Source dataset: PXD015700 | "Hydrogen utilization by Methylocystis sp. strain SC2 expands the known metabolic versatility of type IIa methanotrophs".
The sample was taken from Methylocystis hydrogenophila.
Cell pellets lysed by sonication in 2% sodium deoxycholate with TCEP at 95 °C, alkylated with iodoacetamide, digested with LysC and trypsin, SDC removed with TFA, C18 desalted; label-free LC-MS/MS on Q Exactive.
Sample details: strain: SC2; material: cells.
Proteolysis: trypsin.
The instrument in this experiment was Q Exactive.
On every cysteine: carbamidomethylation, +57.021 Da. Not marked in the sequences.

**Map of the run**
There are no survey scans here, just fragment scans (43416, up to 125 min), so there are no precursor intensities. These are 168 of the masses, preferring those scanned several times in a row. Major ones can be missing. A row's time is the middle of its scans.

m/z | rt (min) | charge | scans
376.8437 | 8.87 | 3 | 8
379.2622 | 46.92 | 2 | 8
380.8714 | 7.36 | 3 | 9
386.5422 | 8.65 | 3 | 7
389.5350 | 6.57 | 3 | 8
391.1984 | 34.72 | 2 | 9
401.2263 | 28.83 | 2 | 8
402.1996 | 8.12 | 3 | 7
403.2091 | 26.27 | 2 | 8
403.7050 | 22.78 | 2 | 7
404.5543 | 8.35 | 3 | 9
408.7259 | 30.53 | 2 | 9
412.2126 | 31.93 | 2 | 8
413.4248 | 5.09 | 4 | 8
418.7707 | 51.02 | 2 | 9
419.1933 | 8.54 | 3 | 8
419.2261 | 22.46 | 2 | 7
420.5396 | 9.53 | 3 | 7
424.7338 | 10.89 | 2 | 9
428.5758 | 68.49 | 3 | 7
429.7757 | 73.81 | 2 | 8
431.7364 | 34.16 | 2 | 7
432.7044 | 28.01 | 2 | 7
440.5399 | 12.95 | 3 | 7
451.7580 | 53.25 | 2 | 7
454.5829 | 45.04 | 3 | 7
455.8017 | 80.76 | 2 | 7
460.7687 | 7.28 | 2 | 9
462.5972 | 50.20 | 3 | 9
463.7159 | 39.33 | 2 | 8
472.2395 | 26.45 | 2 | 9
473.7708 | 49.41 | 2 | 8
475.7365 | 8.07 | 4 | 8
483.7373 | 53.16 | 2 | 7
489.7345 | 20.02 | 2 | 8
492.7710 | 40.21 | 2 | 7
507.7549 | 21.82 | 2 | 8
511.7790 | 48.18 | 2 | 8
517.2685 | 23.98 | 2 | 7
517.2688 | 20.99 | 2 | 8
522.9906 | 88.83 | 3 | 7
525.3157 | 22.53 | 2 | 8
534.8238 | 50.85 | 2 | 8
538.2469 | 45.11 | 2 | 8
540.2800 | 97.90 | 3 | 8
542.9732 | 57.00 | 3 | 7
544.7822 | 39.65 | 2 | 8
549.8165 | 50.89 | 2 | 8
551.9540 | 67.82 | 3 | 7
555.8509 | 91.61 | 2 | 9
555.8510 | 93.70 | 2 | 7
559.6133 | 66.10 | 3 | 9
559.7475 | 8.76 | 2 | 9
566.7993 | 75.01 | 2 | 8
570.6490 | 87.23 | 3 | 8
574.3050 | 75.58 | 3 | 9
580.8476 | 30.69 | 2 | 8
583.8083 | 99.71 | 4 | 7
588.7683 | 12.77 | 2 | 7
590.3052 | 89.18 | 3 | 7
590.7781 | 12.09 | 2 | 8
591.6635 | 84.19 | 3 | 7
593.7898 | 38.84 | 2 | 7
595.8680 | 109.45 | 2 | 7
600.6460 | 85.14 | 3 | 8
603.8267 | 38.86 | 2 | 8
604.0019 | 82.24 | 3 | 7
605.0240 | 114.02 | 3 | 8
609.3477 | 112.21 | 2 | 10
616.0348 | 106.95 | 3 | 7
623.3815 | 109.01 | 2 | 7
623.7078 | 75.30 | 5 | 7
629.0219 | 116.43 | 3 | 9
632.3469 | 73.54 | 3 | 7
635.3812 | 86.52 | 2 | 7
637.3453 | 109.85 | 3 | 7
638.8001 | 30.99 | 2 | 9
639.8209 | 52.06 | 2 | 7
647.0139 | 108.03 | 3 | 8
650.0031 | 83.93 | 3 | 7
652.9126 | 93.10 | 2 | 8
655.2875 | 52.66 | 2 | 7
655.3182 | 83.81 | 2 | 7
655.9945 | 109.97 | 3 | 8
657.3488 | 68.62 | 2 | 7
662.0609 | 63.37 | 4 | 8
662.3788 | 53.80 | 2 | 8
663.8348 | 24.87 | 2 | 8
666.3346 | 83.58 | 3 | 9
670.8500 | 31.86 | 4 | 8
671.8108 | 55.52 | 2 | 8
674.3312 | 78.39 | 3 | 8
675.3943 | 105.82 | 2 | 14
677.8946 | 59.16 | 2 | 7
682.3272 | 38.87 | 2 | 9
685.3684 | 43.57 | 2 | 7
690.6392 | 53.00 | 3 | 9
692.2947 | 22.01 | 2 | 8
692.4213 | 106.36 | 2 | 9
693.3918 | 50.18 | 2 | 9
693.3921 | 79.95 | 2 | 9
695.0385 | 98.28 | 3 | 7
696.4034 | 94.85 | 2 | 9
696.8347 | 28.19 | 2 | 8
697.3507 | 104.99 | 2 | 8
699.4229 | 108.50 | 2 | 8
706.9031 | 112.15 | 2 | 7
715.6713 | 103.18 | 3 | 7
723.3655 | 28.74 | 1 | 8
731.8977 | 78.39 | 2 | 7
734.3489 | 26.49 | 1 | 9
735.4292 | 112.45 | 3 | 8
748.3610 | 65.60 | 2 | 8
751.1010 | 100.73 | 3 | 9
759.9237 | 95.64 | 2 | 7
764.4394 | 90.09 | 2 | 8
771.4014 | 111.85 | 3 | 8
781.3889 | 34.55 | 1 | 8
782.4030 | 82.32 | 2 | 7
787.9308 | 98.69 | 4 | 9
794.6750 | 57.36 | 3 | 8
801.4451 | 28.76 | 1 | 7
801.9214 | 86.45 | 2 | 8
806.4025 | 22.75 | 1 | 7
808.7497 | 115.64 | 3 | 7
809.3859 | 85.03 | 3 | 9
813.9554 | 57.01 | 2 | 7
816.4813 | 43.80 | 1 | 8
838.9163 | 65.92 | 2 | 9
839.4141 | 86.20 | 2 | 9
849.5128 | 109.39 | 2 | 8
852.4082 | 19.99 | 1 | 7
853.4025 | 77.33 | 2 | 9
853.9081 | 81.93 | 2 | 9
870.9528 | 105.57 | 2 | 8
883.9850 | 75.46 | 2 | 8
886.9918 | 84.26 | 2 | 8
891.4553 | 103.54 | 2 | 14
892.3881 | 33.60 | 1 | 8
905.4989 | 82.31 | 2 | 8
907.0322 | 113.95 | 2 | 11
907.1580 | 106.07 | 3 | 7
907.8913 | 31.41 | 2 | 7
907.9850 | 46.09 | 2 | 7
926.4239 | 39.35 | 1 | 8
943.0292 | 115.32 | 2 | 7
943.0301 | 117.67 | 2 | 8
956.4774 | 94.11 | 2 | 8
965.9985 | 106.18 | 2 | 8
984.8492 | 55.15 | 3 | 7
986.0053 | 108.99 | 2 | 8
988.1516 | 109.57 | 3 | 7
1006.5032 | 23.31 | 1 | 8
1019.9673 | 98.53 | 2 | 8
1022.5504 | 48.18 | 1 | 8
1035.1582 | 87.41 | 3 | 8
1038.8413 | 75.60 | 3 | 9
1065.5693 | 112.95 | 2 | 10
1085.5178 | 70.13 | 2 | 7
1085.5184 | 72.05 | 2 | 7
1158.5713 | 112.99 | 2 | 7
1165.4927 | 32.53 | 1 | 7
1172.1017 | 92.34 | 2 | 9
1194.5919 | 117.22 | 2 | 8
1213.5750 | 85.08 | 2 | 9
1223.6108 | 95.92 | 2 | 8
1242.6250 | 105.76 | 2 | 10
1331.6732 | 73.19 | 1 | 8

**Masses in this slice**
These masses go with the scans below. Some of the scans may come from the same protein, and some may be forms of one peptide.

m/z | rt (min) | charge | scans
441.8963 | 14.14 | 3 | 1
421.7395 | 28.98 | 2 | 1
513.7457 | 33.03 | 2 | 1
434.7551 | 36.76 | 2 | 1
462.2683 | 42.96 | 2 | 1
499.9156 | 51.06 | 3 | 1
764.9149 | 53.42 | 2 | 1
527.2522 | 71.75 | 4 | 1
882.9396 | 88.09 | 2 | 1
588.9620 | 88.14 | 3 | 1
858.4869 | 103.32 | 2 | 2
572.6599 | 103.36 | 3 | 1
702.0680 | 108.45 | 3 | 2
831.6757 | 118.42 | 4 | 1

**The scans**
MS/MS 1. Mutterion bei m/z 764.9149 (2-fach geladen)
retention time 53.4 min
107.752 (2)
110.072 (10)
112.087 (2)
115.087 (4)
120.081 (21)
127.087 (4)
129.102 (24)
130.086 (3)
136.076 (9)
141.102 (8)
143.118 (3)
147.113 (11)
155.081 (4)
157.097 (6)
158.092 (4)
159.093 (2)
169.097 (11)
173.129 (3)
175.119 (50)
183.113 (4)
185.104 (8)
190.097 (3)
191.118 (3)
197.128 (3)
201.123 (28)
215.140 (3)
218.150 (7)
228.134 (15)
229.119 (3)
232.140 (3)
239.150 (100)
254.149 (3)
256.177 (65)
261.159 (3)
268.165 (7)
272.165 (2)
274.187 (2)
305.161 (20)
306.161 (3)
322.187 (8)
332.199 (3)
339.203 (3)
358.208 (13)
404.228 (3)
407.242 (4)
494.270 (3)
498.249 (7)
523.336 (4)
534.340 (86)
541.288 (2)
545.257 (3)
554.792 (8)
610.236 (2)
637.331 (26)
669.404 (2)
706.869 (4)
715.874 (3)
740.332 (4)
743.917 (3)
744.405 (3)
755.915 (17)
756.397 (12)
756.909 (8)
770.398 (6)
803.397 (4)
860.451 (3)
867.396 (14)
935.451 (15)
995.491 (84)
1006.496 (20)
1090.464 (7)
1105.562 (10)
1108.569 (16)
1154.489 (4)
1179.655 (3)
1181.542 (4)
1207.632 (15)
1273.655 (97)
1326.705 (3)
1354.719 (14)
Marked peaks: y1 +R 175.119; y2 +F 322.187; y4 +IV 534.340; y9 935.451; y10 +A 1006.496; y11 +V 1105.562; y13 +PA 1273.655; y13^2 637.331; b2 +VR 256.177; b5 +PAV 523.336; b11 995.491; b11^2 498.249; b12 +I 1108.569; b12^2 554.792; b14 +VF 1354.719; y1-NH3 158.092; y2-NH3 305.161; y3-NH3 404.228; y14-NH3^2 706.869; b2-NH3 239.150; b4-NH3 407.242; p-H2O^2 755.915; p-NH3^2 756.397; int(PA-CO) 141.102; int(PA) 169.097; int(DI-CO) 201.123; int(VAG) 228.134; int(DI) 229.119; int(PAV) 268.165; int(PAVA) 339.203; imm R-NH3 112.087; imm F 120.081
Best candidate: VRPAVAGDGGDIVFR
Confidence: 99%

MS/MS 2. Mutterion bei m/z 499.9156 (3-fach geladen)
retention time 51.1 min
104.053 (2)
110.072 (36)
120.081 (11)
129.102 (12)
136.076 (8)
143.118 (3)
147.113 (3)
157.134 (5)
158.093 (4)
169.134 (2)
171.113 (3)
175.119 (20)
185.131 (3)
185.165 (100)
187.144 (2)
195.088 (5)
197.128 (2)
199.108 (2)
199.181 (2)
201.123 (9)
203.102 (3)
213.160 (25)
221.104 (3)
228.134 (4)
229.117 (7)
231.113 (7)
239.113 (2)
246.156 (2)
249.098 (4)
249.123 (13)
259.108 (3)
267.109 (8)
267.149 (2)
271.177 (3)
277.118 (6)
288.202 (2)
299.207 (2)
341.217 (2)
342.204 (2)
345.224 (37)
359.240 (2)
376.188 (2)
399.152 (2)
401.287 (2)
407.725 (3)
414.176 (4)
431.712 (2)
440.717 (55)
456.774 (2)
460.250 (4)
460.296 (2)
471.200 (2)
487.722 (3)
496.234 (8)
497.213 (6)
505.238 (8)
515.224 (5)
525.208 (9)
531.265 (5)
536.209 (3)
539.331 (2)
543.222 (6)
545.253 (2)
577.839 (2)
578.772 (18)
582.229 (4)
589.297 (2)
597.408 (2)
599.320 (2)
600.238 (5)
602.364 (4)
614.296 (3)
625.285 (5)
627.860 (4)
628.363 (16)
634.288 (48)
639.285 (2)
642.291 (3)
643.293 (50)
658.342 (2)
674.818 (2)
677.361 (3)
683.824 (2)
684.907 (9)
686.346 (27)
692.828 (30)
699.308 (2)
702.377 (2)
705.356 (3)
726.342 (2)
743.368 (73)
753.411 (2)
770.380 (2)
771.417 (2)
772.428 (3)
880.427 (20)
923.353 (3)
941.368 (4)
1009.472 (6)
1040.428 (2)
Marked peaks: y1 +R 175.119; y2 +L 288.202; y3 +G 345.224; y4 +D 460.250; y5 +E 589.297; y6 +P 686.346; y7 +G 743.368; y8 +H 880.427; y8^2 440.717; y9 +E 1009.472; y9^2 505.238; y10^2 +F 578.772; y11^2 +E 643.293; y12^2 +V 692.828; b2 +LV 213.160; b3 +E 342.204; y1-NH3 158.093; y2-NH3 271.177; y7-NH3 726.342; y8-H2O^2 431.712; y9-H2O^2 496.234; y11-H2O^2 634.288; y12-H2O^2 683.824; a2 185.165; int(GL-CO) 143.118; int(GL) 171.113; int(HG) 195.088; int(VE-CO) 201.123; int(VE) 229.117; int(EH-CO) 239.113; int(EH-H2O) 249.098; int(EF-CO) 249.123; int(EF-H2O) 259.108; int(EH) 267.109; int(EF) 277.118; int(VEF) 376.188; int(GPED) 399.152; int(FEH) 414.176; int(FEHG) 471.200; int(EFEH) 543.222; imm H 110.072; imm F 120.081
Best candidate: LVEFEHGPEDGLR
Confidence: 99%

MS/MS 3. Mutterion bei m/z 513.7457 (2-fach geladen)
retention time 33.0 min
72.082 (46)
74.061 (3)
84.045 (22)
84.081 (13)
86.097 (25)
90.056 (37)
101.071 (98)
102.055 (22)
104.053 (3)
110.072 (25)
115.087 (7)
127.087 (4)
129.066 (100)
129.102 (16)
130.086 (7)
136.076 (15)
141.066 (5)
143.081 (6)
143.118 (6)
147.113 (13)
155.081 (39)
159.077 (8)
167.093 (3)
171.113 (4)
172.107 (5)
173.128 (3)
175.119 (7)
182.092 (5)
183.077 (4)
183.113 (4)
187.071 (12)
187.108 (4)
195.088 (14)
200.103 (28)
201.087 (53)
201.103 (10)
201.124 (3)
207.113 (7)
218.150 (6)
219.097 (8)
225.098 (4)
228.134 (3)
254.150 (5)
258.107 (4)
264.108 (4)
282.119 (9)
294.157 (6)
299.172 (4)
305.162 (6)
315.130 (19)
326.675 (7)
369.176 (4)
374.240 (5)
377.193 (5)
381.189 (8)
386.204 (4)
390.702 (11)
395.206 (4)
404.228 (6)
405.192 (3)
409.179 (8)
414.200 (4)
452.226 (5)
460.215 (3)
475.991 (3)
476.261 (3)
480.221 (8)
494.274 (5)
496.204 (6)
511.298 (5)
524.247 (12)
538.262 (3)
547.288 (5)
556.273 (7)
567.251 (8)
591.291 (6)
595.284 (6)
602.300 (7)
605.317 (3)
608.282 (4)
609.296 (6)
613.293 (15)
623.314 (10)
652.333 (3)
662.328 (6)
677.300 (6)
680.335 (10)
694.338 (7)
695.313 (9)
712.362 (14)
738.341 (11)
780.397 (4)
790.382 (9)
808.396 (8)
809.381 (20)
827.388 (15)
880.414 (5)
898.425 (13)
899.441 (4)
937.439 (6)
Marked peaks: y1 +A 90.056; y2 +E 219.097; y5 +HSL 556.273; y6 +G 613.293; y7 +V 712.362; y8 +D 827.388; y9 +A 898.425; b2 +GA 129.066; b3 +A 200.103; b4 +D 315.130; b5 +V 414.200; b7 +GH 608.282; b8 +S 695.313; b9 +L 808.396; b10 +E 937.439; y2-H2O 201.087; y5-H2O 538.262; y6-H2O 595.284; y8-H2O 809.381; y8-H2O^2 405.192; y9-H2O 880.414; b3-H2O 182.092; b8-H2O 677.300; b9-H2O 790.382; b10-H2O^2 460.215; a2 101.071; a3 172.107; a5 386.204; a9 780.397; int(AA-CO) 115.087; int(AA) 143.081; int(AD-CO) 159.077; int(GH-CO) 167.093; int(SL-CO) 173.128; int(SL-H2O) 183.113; int(AD) 187.071; int(GH) 195.088; int(SL) 201.124; int(HS) 225.098; int(AAD) 258.107; int(GHS-H2O) 264.108; int(GHS) 282.119; int(VGH) 294.157; int(VGHS) 381.189; int(GHSL) 395.206; imm V 72.082; imm E-H2O 84.045; imm L/I 86.097; imm E 102.055; imm H 110.072
Best candidate: GAADVGHSLEA
Confidence: 99%

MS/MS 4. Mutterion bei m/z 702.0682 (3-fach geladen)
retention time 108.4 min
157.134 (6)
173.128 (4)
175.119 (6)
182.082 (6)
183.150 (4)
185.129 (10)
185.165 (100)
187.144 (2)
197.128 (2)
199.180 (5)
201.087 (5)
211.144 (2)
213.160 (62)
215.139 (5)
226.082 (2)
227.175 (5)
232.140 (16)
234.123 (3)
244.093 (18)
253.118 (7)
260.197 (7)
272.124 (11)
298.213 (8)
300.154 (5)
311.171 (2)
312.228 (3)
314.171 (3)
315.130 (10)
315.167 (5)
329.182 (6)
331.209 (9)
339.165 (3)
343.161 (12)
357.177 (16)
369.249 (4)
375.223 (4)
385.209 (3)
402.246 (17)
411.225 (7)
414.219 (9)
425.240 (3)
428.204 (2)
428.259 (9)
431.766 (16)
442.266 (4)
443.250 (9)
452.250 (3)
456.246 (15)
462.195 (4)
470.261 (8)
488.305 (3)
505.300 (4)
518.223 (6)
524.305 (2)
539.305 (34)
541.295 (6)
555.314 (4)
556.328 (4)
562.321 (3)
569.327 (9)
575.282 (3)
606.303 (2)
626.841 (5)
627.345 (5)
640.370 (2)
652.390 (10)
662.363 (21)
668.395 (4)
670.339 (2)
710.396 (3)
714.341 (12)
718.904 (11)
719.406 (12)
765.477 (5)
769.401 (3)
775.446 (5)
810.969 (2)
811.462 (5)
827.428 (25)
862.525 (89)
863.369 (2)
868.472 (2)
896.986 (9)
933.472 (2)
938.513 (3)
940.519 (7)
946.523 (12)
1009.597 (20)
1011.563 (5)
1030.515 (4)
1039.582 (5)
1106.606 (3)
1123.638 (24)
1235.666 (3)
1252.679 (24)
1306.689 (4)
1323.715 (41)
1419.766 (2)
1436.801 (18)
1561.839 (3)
Marked peaks: y1 +R 175.119; y2 +G 232.140; y3 +V 331.209; y4 +A 402.246; y5 +H 539.305; y6 +I 652.390; y7 +L 765.477; y8 +P 862.525; y8^2 431.766; y9 +F 1009.597; y9^2 505.300; y10 +N 1123.638; y10^2 562.321; y11 +E 1252.679; y11^2 626.841; y12 +A 1323.715; y12^2 662.363; y13 +L 1436.801; y13^2 718.904; y14^2 +L 775.446; y15^2 +A 810.969; y16^2 +D 868.472; y17^2 +G 896.986; y18^2 +V 946.523; b2 +VI 213.160; b3 +V 312.228; b4 +G 369.249; b6 +DA 555.314; b7 +L 668.395; y10-NH3 1106.606; y12-NH3 1306.689; y13-NH3 1419.766; y13-NH3^2 710.396; a2 185.165; int(AL-CO) 157.134; int(PL-CO) 183.150; int(AL) 185.129; int(LL-CO) 199.180; int(AE) 201.087; int(PL) 211.144; int(EN-H2O) 226.082; int(LL) 227.175; int(EN) 244.093; int(VGD) 272.124; int(ALL) 298.213; int(DAL) 300.154; int(LAE) 314.171; int(AEN) 315.130; int(VGDA) 343.161; int(GDAL) 357.177; int(IVGD) 385.209; int(AENF) 462.195; y11^2 isotope 627.345; y13^2 isotope 719.406
Best candidate: VIVGDALLAENFPLIHAVGR
Confidence: 99%

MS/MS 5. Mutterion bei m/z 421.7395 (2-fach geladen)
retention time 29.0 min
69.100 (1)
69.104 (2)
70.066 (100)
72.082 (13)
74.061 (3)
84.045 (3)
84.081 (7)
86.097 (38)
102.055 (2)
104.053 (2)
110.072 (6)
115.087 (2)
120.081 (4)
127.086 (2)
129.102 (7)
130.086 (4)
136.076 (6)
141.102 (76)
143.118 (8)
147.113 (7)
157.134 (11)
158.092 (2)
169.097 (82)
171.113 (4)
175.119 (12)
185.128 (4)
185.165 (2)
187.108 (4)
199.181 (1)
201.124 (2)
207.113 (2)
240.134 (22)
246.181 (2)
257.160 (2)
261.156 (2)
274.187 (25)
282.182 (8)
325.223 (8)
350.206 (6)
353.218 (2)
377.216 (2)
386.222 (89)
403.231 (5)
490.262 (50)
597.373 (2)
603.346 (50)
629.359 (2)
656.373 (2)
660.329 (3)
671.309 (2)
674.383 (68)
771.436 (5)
Marked peaks: y1 +R 175.119; y2 +V 274.187; y3 +E 403.231; y4 +S 490.262; y5 +I 603.346; y6 +A 674.383; y7 +P 771.436; y7^2 386.222; b2 +AP 169.097; b3 +A 240.134; b4 +I 353.218; y1-NH3 158.092; y2-NH3 257.160; y6-H2O 656.373; y7-H2O^2 377.216; a2 141.102; a4 325.223; int(AI-CO) 157.134; int(AI) 185.128; int(IS) 201.124; int(PAI) 282.182; imm P 70.066; imm V 72.082; imm E-H2O 84.045; imm L/I 86.097; imm E 102.055
Best candidate: APAISEVR
Confidence: 99%

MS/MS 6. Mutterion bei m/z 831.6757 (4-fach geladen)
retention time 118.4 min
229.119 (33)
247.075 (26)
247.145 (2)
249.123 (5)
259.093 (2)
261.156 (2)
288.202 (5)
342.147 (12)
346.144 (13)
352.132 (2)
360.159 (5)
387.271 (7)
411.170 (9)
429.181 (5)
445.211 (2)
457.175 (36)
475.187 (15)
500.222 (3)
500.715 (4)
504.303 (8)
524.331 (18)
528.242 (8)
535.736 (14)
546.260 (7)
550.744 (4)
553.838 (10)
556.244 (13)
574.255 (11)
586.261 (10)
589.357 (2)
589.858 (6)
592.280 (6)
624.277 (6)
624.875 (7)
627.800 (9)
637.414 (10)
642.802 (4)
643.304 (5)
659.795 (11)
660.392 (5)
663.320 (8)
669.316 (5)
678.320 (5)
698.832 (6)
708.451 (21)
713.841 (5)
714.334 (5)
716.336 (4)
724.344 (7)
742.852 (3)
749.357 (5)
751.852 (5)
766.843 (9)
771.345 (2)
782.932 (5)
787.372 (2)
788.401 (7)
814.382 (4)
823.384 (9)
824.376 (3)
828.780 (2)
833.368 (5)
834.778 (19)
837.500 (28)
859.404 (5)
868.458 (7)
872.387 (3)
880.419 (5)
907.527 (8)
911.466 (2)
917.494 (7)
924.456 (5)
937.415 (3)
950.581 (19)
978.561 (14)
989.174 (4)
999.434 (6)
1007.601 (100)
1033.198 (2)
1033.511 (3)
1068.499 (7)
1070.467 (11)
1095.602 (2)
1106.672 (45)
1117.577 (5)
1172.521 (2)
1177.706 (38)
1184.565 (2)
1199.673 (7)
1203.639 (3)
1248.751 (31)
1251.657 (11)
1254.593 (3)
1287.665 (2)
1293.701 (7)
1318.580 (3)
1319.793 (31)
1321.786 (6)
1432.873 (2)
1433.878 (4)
Marked peaks: y2 +IR 288.202; y3 +V 387.271; y4 +H 524.331; y5 +L 637.414; y6 +A 708.451; y7 +E 837.500; y8 +L 950.581; y9 +G 1007.601; y9^2 504.303; y10 +V 1106.672; y10^2 553.838; y11 +A 1177.706; y11^2 589.357; y12 +A 1248.751; y12^2 624.875; y13 +A 1319.793; y13^2 660.392; y14 +L 1432.873; y26^2 1251.657; y26^3 834.778; y27^3 +T 868.458; y28^3 +F 917.494; b2 +EV 229.119; b3 +M 360.159; b4 +D 475.187; b5 +V 574.255; b3-H2O 342.147; b4-H2O 457.175; b5-H2O 556.244; b19-H2O^2 937.415; a5 546.260; int(MD) 247.075; int(VF) 247.145; int(FT) 249.123; int(VMD) 346.144; int(VMDV) 445.211
Best candidate: EVMDVFTPGSHGSTFGGNALAAAVGLEALHVIR
Confidence: 99%

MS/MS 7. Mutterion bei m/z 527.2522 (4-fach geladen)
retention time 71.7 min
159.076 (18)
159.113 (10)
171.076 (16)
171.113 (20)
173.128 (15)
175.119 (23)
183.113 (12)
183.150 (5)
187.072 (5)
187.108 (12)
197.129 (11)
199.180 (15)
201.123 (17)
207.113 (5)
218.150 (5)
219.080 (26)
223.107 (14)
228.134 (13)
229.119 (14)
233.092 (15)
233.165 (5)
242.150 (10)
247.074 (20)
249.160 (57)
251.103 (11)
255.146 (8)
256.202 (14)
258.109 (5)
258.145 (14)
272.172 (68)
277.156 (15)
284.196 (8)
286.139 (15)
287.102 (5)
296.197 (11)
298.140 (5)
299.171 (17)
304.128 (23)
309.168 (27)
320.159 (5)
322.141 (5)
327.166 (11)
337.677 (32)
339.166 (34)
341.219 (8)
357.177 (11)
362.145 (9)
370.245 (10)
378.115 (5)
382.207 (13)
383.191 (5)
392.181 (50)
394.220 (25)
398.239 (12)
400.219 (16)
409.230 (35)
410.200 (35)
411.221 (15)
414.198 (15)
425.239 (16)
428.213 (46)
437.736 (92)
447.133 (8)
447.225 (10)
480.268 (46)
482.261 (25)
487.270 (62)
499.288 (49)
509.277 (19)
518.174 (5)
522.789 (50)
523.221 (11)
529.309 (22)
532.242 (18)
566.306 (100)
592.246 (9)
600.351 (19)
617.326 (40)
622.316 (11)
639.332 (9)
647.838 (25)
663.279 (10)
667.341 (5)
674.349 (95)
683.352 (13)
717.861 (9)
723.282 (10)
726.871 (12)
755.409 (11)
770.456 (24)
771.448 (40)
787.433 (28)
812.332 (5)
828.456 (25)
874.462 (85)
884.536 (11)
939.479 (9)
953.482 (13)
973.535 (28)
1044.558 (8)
Marked peaks: y1 +R 175.119; y2 +P 272.172; y3 +H 409.230; y4 +A 480.268; y5 +H 617.326; y5^2 309.168; y6 +G 674.349; y6^2 337.677; y7 +L 787.433; y7^2 394.220; y8 +S 874.462; y8^2 437.736; y9 +V 973.535; y9^2 487.270; y10^2 +A 522.789; y11^2 +S 566.306; y12^2 +Y 647.838; y13^2 +A 683.352; y14^2 +S 726.871; b2 +YI 277.156; b3 +D 392.181; b4 +M 523.221; b7 +MSA 812.332; y2-NH3 255.146; y14-H2O^2 717.861; b6-H2O 723.282; a2 249.160; int(SA) 159.076; int(VS-CO) 159.113; int(AV) 171.113; int(SL-CO) 173.128; int(SL-H2O) 183.113; int(VS) 187.108; int(SL) 201.123; int(MS) 219.080; int(YS-CO) 223.107; int(ID) 229.119; int(YS-H2O) 233.092; int(DM) 247.074; int(YS) 251.103; int(SAV) 258.145; int(SAY-H2O) 304.128; int(SAY) 322.141; int(DMM) 378.115
Best candidate: YIDMMSAYSAVSLGHAHPR
Confidence: 99%

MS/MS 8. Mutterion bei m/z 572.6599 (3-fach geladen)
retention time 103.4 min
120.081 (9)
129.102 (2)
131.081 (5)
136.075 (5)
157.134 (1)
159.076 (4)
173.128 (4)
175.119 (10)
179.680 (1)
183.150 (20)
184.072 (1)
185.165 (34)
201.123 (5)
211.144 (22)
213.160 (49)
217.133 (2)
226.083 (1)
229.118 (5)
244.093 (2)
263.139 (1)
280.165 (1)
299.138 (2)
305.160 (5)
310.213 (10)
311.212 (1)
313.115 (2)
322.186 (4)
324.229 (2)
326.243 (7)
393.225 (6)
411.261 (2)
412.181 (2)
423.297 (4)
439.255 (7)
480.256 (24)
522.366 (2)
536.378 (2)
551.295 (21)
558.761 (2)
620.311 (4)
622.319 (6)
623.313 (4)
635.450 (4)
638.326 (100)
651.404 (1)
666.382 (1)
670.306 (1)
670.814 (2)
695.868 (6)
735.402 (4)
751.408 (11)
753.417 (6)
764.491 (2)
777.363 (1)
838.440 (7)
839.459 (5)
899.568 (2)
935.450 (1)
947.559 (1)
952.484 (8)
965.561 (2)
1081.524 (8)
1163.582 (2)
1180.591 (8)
Marked peaks: y1 +R 175.119; y2 +F 322.186; y3 +A 393.225; y4 +S 480.256; y5 +A 551.295; y6 +S 638.326; y7 +I 751.408; y8 +S 838.440; y9 +N 952.484; y10 +E 1081.524; y11 +V 1180.591; y13^2 +PI 695.868; b2 +VL 213.160; b3 +L 326.243; b4 +P 423.297; b5 +I 536.378; b6 +V 635.450; b7 +E 764.491; b9 +NS 965.561; y2-NH3 305.160; y6-H2O 620.311; y9-NH3 935.450; b9-H2O 947.559; a2 185.165; int(SA-CO) 131.081; int(SA) 159.076; int(SI-CO) 173.128; int(LP-CO) 183.150; int(SI) 201.123; int(LP) 211.144; int(EN-H2O) 226.083; int(VE) 229.118; int(EN) 244.093; int(PIV) 310.213; int(LLP) 324.229; int(PIVE) 439.255; imm F 120.081
Best candidate: VLLPIVENSISASAFR
Confidence: 99%

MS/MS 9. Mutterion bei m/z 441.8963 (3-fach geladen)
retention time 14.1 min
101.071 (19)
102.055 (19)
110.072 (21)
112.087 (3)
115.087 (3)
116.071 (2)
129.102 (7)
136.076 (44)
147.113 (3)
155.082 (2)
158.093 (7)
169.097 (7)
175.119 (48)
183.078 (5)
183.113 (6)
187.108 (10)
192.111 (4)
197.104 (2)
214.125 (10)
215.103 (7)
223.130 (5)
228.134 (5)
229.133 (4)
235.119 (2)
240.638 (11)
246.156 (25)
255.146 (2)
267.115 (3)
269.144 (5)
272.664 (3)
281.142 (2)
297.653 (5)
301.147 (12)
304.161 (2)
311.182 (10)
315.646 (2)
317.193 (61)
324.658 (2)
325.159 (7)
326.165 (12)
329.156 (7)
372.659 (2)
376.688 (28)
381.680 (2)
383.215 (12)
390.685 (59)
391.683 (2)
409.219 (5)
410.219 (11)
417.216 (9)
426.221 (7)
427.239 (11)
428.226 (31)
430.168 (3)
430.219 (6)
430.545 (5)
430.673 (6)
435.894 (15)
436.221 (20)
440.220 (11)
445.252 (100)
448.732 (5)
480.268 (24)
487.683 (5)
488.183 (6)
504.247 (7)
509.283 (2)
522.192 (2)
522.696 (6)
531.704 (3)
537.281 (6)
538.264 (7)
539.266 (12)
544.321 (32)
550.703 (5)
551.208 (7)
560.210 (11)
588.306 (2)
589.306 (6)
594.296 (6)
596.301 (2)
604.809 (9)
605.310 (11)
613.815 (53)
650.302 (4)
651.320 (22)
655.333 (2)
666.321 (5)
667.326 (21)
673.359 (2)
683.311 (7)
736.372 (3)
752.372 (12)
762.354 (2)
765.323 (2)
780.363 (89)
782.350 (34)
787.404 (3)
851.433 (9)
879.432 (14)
Marked peaks: y1 +R 175.119; y2 +A 246.156; y3 +A 317.193; y4 +Q 445.252; y4^2 223.130; y5 +V 544.321; y5^2 272.664; y6 +E 673.359; y8 +GG 787.404; y12^2 613.815; b2 +PG 155.082; b3 +R 311.182; b5 +PE 537.281; b5^2 269.144; b6 +G 594.296; b6^2 297.653; b7 +G 651.320; b7^2 326.165; b8 +E 780.363; b8^2 390.685; b9 +V 879.432; b9^2 440.220; b10^2 +Q 504.247; y1-NH3 158.093; y2-NH3 229.133; y4-H2O 427.239; y4-NH3 428.226; y12-H2O^2 604.809; b8-H2O 762.354; b8-H2O^2 381.680; a5 509.283; a8 752.372; a9 851.433; p-H2O^3 435.894; p-NH3^3 436.221; int(VQ) 228.134; imm Q 101.071; imm E 102.055; imm R-NH3 112.087; y12-H2O^2 isotope 605.310
Best candidate: PGRPEGGEVQAAR
Confidence: 99%

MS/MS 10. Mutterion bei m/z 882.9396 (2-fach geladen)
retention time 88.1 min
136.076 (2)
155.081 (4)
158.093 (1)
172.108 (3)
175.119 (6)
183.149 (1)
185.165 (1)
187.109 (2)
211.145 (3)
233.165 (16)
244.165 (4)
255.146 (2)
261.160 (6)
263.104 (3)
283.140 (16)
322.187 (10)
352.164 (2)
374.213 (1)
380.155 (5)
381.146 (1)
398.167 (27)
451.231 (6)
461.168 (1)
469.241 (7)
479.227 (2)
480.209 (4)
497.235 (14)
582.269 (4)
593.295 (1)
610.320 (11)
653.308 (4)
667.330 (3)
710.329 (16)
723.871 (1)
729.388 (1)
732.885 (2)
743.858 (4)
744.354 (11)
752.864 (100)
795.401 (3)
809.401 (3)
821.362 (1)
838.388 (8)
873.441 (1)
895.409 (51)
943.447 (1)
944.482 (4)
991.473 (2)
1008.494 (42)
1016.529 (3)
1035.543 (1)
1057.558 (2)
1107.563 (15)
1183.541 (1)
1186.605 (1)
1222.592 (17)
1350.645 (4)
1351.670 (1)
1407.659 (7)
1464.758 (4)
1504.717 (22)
Marked peaks: y1 +R 175.119; y2 +F 322.187; y3 +E 451.231; y4 +M 582.269; y5 +A 653.308; y6 +G 710.329; y7 +Q 838.388; y8 +G 895.409; y9 +L 1008.494; y10 +V 1107.563; y11 +D 1222.592; y12 +Q 1350.645; y13 +G 1407.659; y14 +P 1504.717; y14^2 752.864; y15^2 +L 809.401; b2 +FL 261.160; y1-NH3 158.093; y7-NH3 821.362; y9-NH3 991.473; y14-H2O^2 743.858; y14-NH3^2 744.354; a2 233.165; int(PG) 155.081; int(LP-CO) 183.149; int(LP) 211.145; int(PGQ) 283.140; int(PGQD) 398.167; int(PGQDV) 497.235; int(PGQDVL) 610.320
Best candidate: FLPGQDVLGQGAMEFR
Confidence: 99%

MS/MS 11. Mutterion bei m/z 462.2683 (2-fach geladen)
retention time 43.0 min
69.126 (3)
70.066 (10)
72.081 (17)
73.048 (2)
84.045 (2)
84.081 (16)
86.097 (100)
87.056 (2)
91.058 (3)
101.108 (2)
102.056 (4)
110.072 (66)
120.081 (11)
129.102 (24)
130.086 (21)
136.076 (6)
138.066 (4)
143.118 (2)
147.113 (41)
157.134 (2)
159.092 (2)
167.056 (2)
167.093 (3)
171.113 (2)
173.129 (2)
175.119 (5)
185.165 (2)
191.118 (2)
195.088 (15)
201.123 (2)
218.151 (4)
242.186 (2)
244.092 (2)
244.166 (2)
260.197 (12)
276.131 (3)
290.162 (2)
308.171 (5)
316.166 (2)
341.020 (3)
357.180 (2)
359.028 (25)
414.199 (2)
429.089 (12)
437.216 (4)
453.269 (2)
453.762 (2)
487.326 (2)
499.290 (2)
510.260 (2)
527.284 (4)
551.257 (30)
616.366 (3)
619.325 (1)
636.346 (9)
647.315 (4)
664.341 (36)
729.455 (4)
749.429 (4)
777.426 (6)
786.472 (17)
Marked peaks: y1 +K 147.113; y2 +L 260.197; y4 +NL 487.326; y4^2 244.166; y5 +E 616.366; y6 +I 729.455; y7 +G 786.472; b2 +HG 195.088; b3 +I 308.171; b4 +E 437.216; b5 +N 551.257; b5^2 276.131; b6 +L 664.341; b7 +L 777.426; y1-H2O 129.102; y1-NH3 130.086; y2-H2O 242.186; b3-H2O 290.162; b6-NH3 647.315; a2 167.093; a6 636.346; a7 749.429; p-H2O^2 453.269; int(GI-CO) 143.118; int(GI) 171.113; int(EN) 244.092; int(GIEN) 414.199; imm E-H2O 84.045; imm K-NH3 84.081; imm L/I 86.097; imm N 87.056; imm K 101.108; imm E 102.056; imm H 110.072
Best candidate: HGIENLLK
Confidence: 99%

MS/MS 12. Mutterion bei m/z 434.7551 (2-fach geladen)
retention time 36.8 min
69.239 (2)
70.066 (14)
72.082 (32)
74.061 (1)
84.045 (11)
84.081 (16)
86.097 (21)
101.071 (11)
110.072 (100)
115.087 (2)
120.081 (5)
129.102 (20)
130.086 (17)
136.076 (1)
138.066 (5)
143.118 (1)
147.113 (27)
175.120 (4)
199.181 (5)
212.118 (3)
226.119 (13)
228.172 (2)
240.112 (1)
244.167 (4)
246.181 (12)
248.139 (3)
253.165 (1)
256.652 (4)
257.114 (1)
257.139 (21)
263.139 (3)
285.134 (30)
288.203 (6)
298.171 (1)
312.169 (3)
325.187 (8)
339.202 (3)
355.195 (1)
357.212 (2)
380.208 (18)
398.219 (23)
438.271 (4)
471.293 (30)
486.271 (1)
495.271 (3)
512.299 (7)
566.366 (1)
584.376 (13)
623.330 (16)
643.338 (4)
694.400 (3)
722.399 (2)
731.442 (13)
Marked peaks: y1 +K 147.113; y2 +V 246.181; y4 +PQ 471.293; y5 +L 584.376; y6 +F 731.442; b2 +HF 285.134; b3 +L 398.219; b4 +P 495.271; b4^2 248.139; b5 +Q 623.330; b5^2 312.169; b6 +V 722.399; y1-H2O 129.102; y1-NH3 130.086; y2-H2O 228.172; y3-NH3 357.212; b3-H2O 380.208; a2 257.139; a6 694.400; int(PQ) 226.119; int(PQV) 325.187; int(LPQ) 339.202; int(LPQV) 438.271; int(FLPQ) 486.271; imm P 70.066; imm V 72.082; imm Q-NH3 84.045; imm K-NH3 84.081; imm L/I 86.097; imm Q 101.071; imm H 110.072; imm F 120.081
Best candidate: HFLPQVK
Confidence: 99%

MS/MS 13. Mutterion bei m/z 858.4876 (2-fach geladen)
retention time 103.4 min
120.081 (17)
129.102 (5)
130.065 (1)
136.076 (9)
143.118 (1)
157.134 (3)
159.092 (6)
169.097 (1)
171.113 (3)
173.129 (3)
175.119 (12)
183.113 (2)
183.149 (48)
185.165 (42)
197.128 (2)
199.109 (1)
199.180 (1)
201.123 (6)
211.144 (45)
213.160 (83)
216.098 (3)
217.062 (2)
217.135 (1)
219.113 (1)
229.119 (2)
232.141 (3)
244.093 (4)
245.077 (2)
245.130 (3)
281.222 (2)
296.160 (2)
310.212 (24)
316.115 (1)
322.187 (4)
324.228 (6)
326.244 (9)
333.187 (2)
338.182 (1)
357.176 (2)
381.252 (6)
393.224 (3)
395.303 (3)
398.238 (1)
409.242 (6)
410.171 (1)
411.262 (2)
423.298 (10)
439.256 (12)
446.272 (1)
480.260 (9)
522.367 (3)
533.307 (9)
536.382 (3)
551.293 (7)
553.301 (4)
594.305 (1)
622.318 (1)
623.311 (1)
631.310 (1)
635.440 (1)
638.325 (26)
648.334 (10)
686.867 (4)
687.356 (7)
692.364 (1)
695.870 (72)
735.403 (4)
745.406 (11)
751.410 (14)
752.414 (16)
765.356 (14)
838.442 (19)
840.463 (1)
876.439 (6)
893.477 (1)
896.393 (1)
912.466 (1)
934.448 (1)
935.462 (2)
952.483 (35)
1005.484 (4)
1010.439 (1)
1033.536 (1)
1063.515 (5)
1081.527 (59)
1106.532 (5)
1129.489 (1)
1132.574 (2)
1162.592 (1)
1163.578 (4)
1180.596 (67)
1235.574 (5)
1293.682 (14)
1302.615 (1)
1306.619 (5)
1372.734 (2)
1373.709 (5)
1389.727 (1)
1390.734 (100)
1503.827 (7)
Same neutral mass as scan 8, in a different charge state and at about the same time. The peaks in common include that scan's y5, y6, y7, y8, y9, y10, y11 and y13^2.
Marked peaks: y1 +R 175.119; y2 +F 322.187; y3 +A 393.224; y4 +S 480.260; y5 +A 551.293; y6 +S 638.325; y7 +I 751.410; y8 +S 838.442; y9 +N 952.483; y10 +E 1081.527; y11 +V 1180.596; y12 +I 1293.682; y13 +P 1390.734; y13^2 695.870; y14 +L 1503.827; y14^2 752.414; b2 +VL 213.160; b3 +L 326.244; b4 +P 423.298; b5 +I 536.382; y9-NH3 935.462; y10-H2O 1063.515; y11-H2O 1162.592; y11-NH3 1163.578; y13-H2O 1372.734; y13-NH3 1373.709; y13-H2O^2 686.867; y13-NH3^2 687.356; a2 185.165; a4 395.303; int(SI-CO) 173.129; int(SI-H2O) 183.113; int(LP-CO) 183.149; int(SI) 201.123; int(LP) 211.144; int(EN-CO) 216.098; int(AF) 219.113; int(VE) 229.119; int(EN) 244.093; int(PIV) 310.212; int(LLP) 324.228; int(PIVE) 439.256; int(PIVEN) 553.301; imm F 120.081
Best candidate: VLLPIVENSISASAFR
Confidence: 99%

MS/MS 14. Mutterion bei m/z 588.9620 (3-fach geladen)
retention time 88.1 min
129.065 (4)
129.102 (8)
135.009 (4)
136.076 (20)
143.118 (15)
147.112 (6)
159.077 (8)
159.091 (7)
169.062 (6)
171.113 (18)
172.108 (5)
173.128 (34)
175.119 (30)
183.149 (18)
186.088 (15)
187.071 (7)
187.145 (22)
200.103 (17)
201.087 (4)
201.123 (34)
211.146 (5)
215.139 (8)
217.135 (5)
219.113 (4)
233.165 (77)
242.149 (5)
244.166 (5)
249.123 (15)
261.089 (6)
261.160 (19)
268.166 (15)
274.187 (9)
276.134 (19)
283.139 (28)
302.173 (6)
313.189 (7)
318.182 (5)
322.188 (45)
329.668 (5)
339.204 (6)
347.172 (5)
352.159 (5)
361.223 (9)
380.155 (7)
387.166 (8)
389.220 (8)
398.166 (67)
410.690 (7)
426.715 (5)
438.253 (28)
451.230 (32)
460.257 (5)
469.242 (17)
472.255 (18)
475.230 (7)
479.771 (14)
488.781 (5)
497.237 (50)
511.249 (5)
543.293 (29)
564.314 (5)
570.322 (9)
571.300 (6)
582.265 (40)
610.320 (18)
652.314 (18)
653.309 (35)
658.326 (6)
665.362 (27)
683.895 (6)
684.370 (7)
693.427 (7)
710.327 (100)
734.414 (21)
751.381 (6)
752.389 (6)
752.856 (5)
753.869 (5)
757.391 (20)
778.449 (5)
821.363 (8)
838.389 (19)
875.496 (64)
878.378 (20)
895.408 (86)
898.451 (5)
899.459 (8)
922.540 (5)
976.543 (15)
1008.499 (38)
The same neutral mass as scan 10, at another charge and at about the same time. Shared peaks include scan 10's y3, y4, y5, y6, y7, y8, y9 and y14^2.
Marked peaks: y1 +R 175.119; y2 +F 322.188; y3 +E 451.230; y4 +M 582.265; y5 +A 653.309; y6 +G 710.327; y7 +Q 838.389; y8 +G 895.408; y9 +L 1008.499; y14^2 752.856; b2 +FL 261.160; b5 +PGQ 543.293; b6 +D 658.326; b7 +V 757.391; y7-NH3 821.363; y7-H2O^2 410.690; y8-NH3 878.378; a2 233.165; int(GA) 129.065; int(LG-CO) 143.118; int(LG) 171.113; int(LP-CO) 183.149; int(GQ) 186.088; int(LP) 211.146; int(ME) 261.089; int(LPG) 268.166; int(PGQ) 283.139; int(PGQD) 398.166; int(PGQDV) 497.237; int(PGQDVL) 610.320
Best candidate: FLPGQDVLGQGAMEFR
Confidence: 99%

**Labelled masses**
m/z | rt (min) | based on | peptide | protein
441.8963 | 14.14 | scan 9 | PGRPEGGEVQAAR | Leucyl aminopeptidase family protein (A0A3G8M268)
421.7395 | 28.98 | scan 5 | APAISEVR | rocD
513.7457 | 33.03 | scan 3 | GAADVGHSLEA | rocD
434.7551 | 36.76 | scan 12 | HFLPQVK | NifU family protein (A0A3G8M295)
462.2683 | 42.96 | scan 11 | HGIENLLK | NifU family protein (A0A3G8M295)
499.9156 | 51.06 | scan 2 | LVEFEHGPEDGLR | Leucyl aminopeptidase family protein (A0A3G8M268)
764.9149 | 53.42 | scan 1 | VRPAVAGDGGDIVFR | NifU family protein (A0A3G8M295)
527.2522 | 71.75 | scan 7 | YIDMMSAYSAVSLGHAHPR | rocD
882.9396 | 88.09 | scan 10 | FLPGQDVLGQGAMEFR | NifU family protein (A0A3G8M295)
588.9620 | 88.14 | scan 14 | FLPGQDVLGQGAMEFR | NifU family protein (A0A3G8M295)
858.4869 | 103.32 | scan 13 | VLLPIVENSISASAFR | Leucyl aminopeptidase family protein (A0A3G8M268)
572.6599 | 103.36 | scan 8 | VLLPIVENSISASAFR | Leucyl aminopeptidase family protein (A0A3G8M268)
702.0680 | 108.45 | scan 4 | VIVGDALLAENFPLIHAVGR | Leucyl aminopeptidase family protein (A0A3G8M268)
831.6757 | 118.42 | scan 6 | EVMDVFTPGSHGSTFGGNALAAAVGLEALHVIR | a variant or close relative of rocD

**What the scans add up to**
- Scans 1, 10, 11, 12 and 14: 4 peptides of NifU family protein (EHO51_04705, A0A3G8M295, Methylocystis rosea). These scans cover residues 16-31, 125-139 and 166-180 of its 185 residues.
- Scans 2, 4, 8, 9 and 13: 4 peptides of Leucyl aminopeptidase family protein (EHO51_04565, A0A3G8M268, Methylocystis rosea). These scans cover residues 179-198, 206-218, 272-287 and 433-445 of its 462 residues.
- Scans 3, 5, 6 and 7: 4 peptides of ornithine aminotransferase (rocD, A0ABX6EFV4, Methylocystis rosea) or of its close relatives.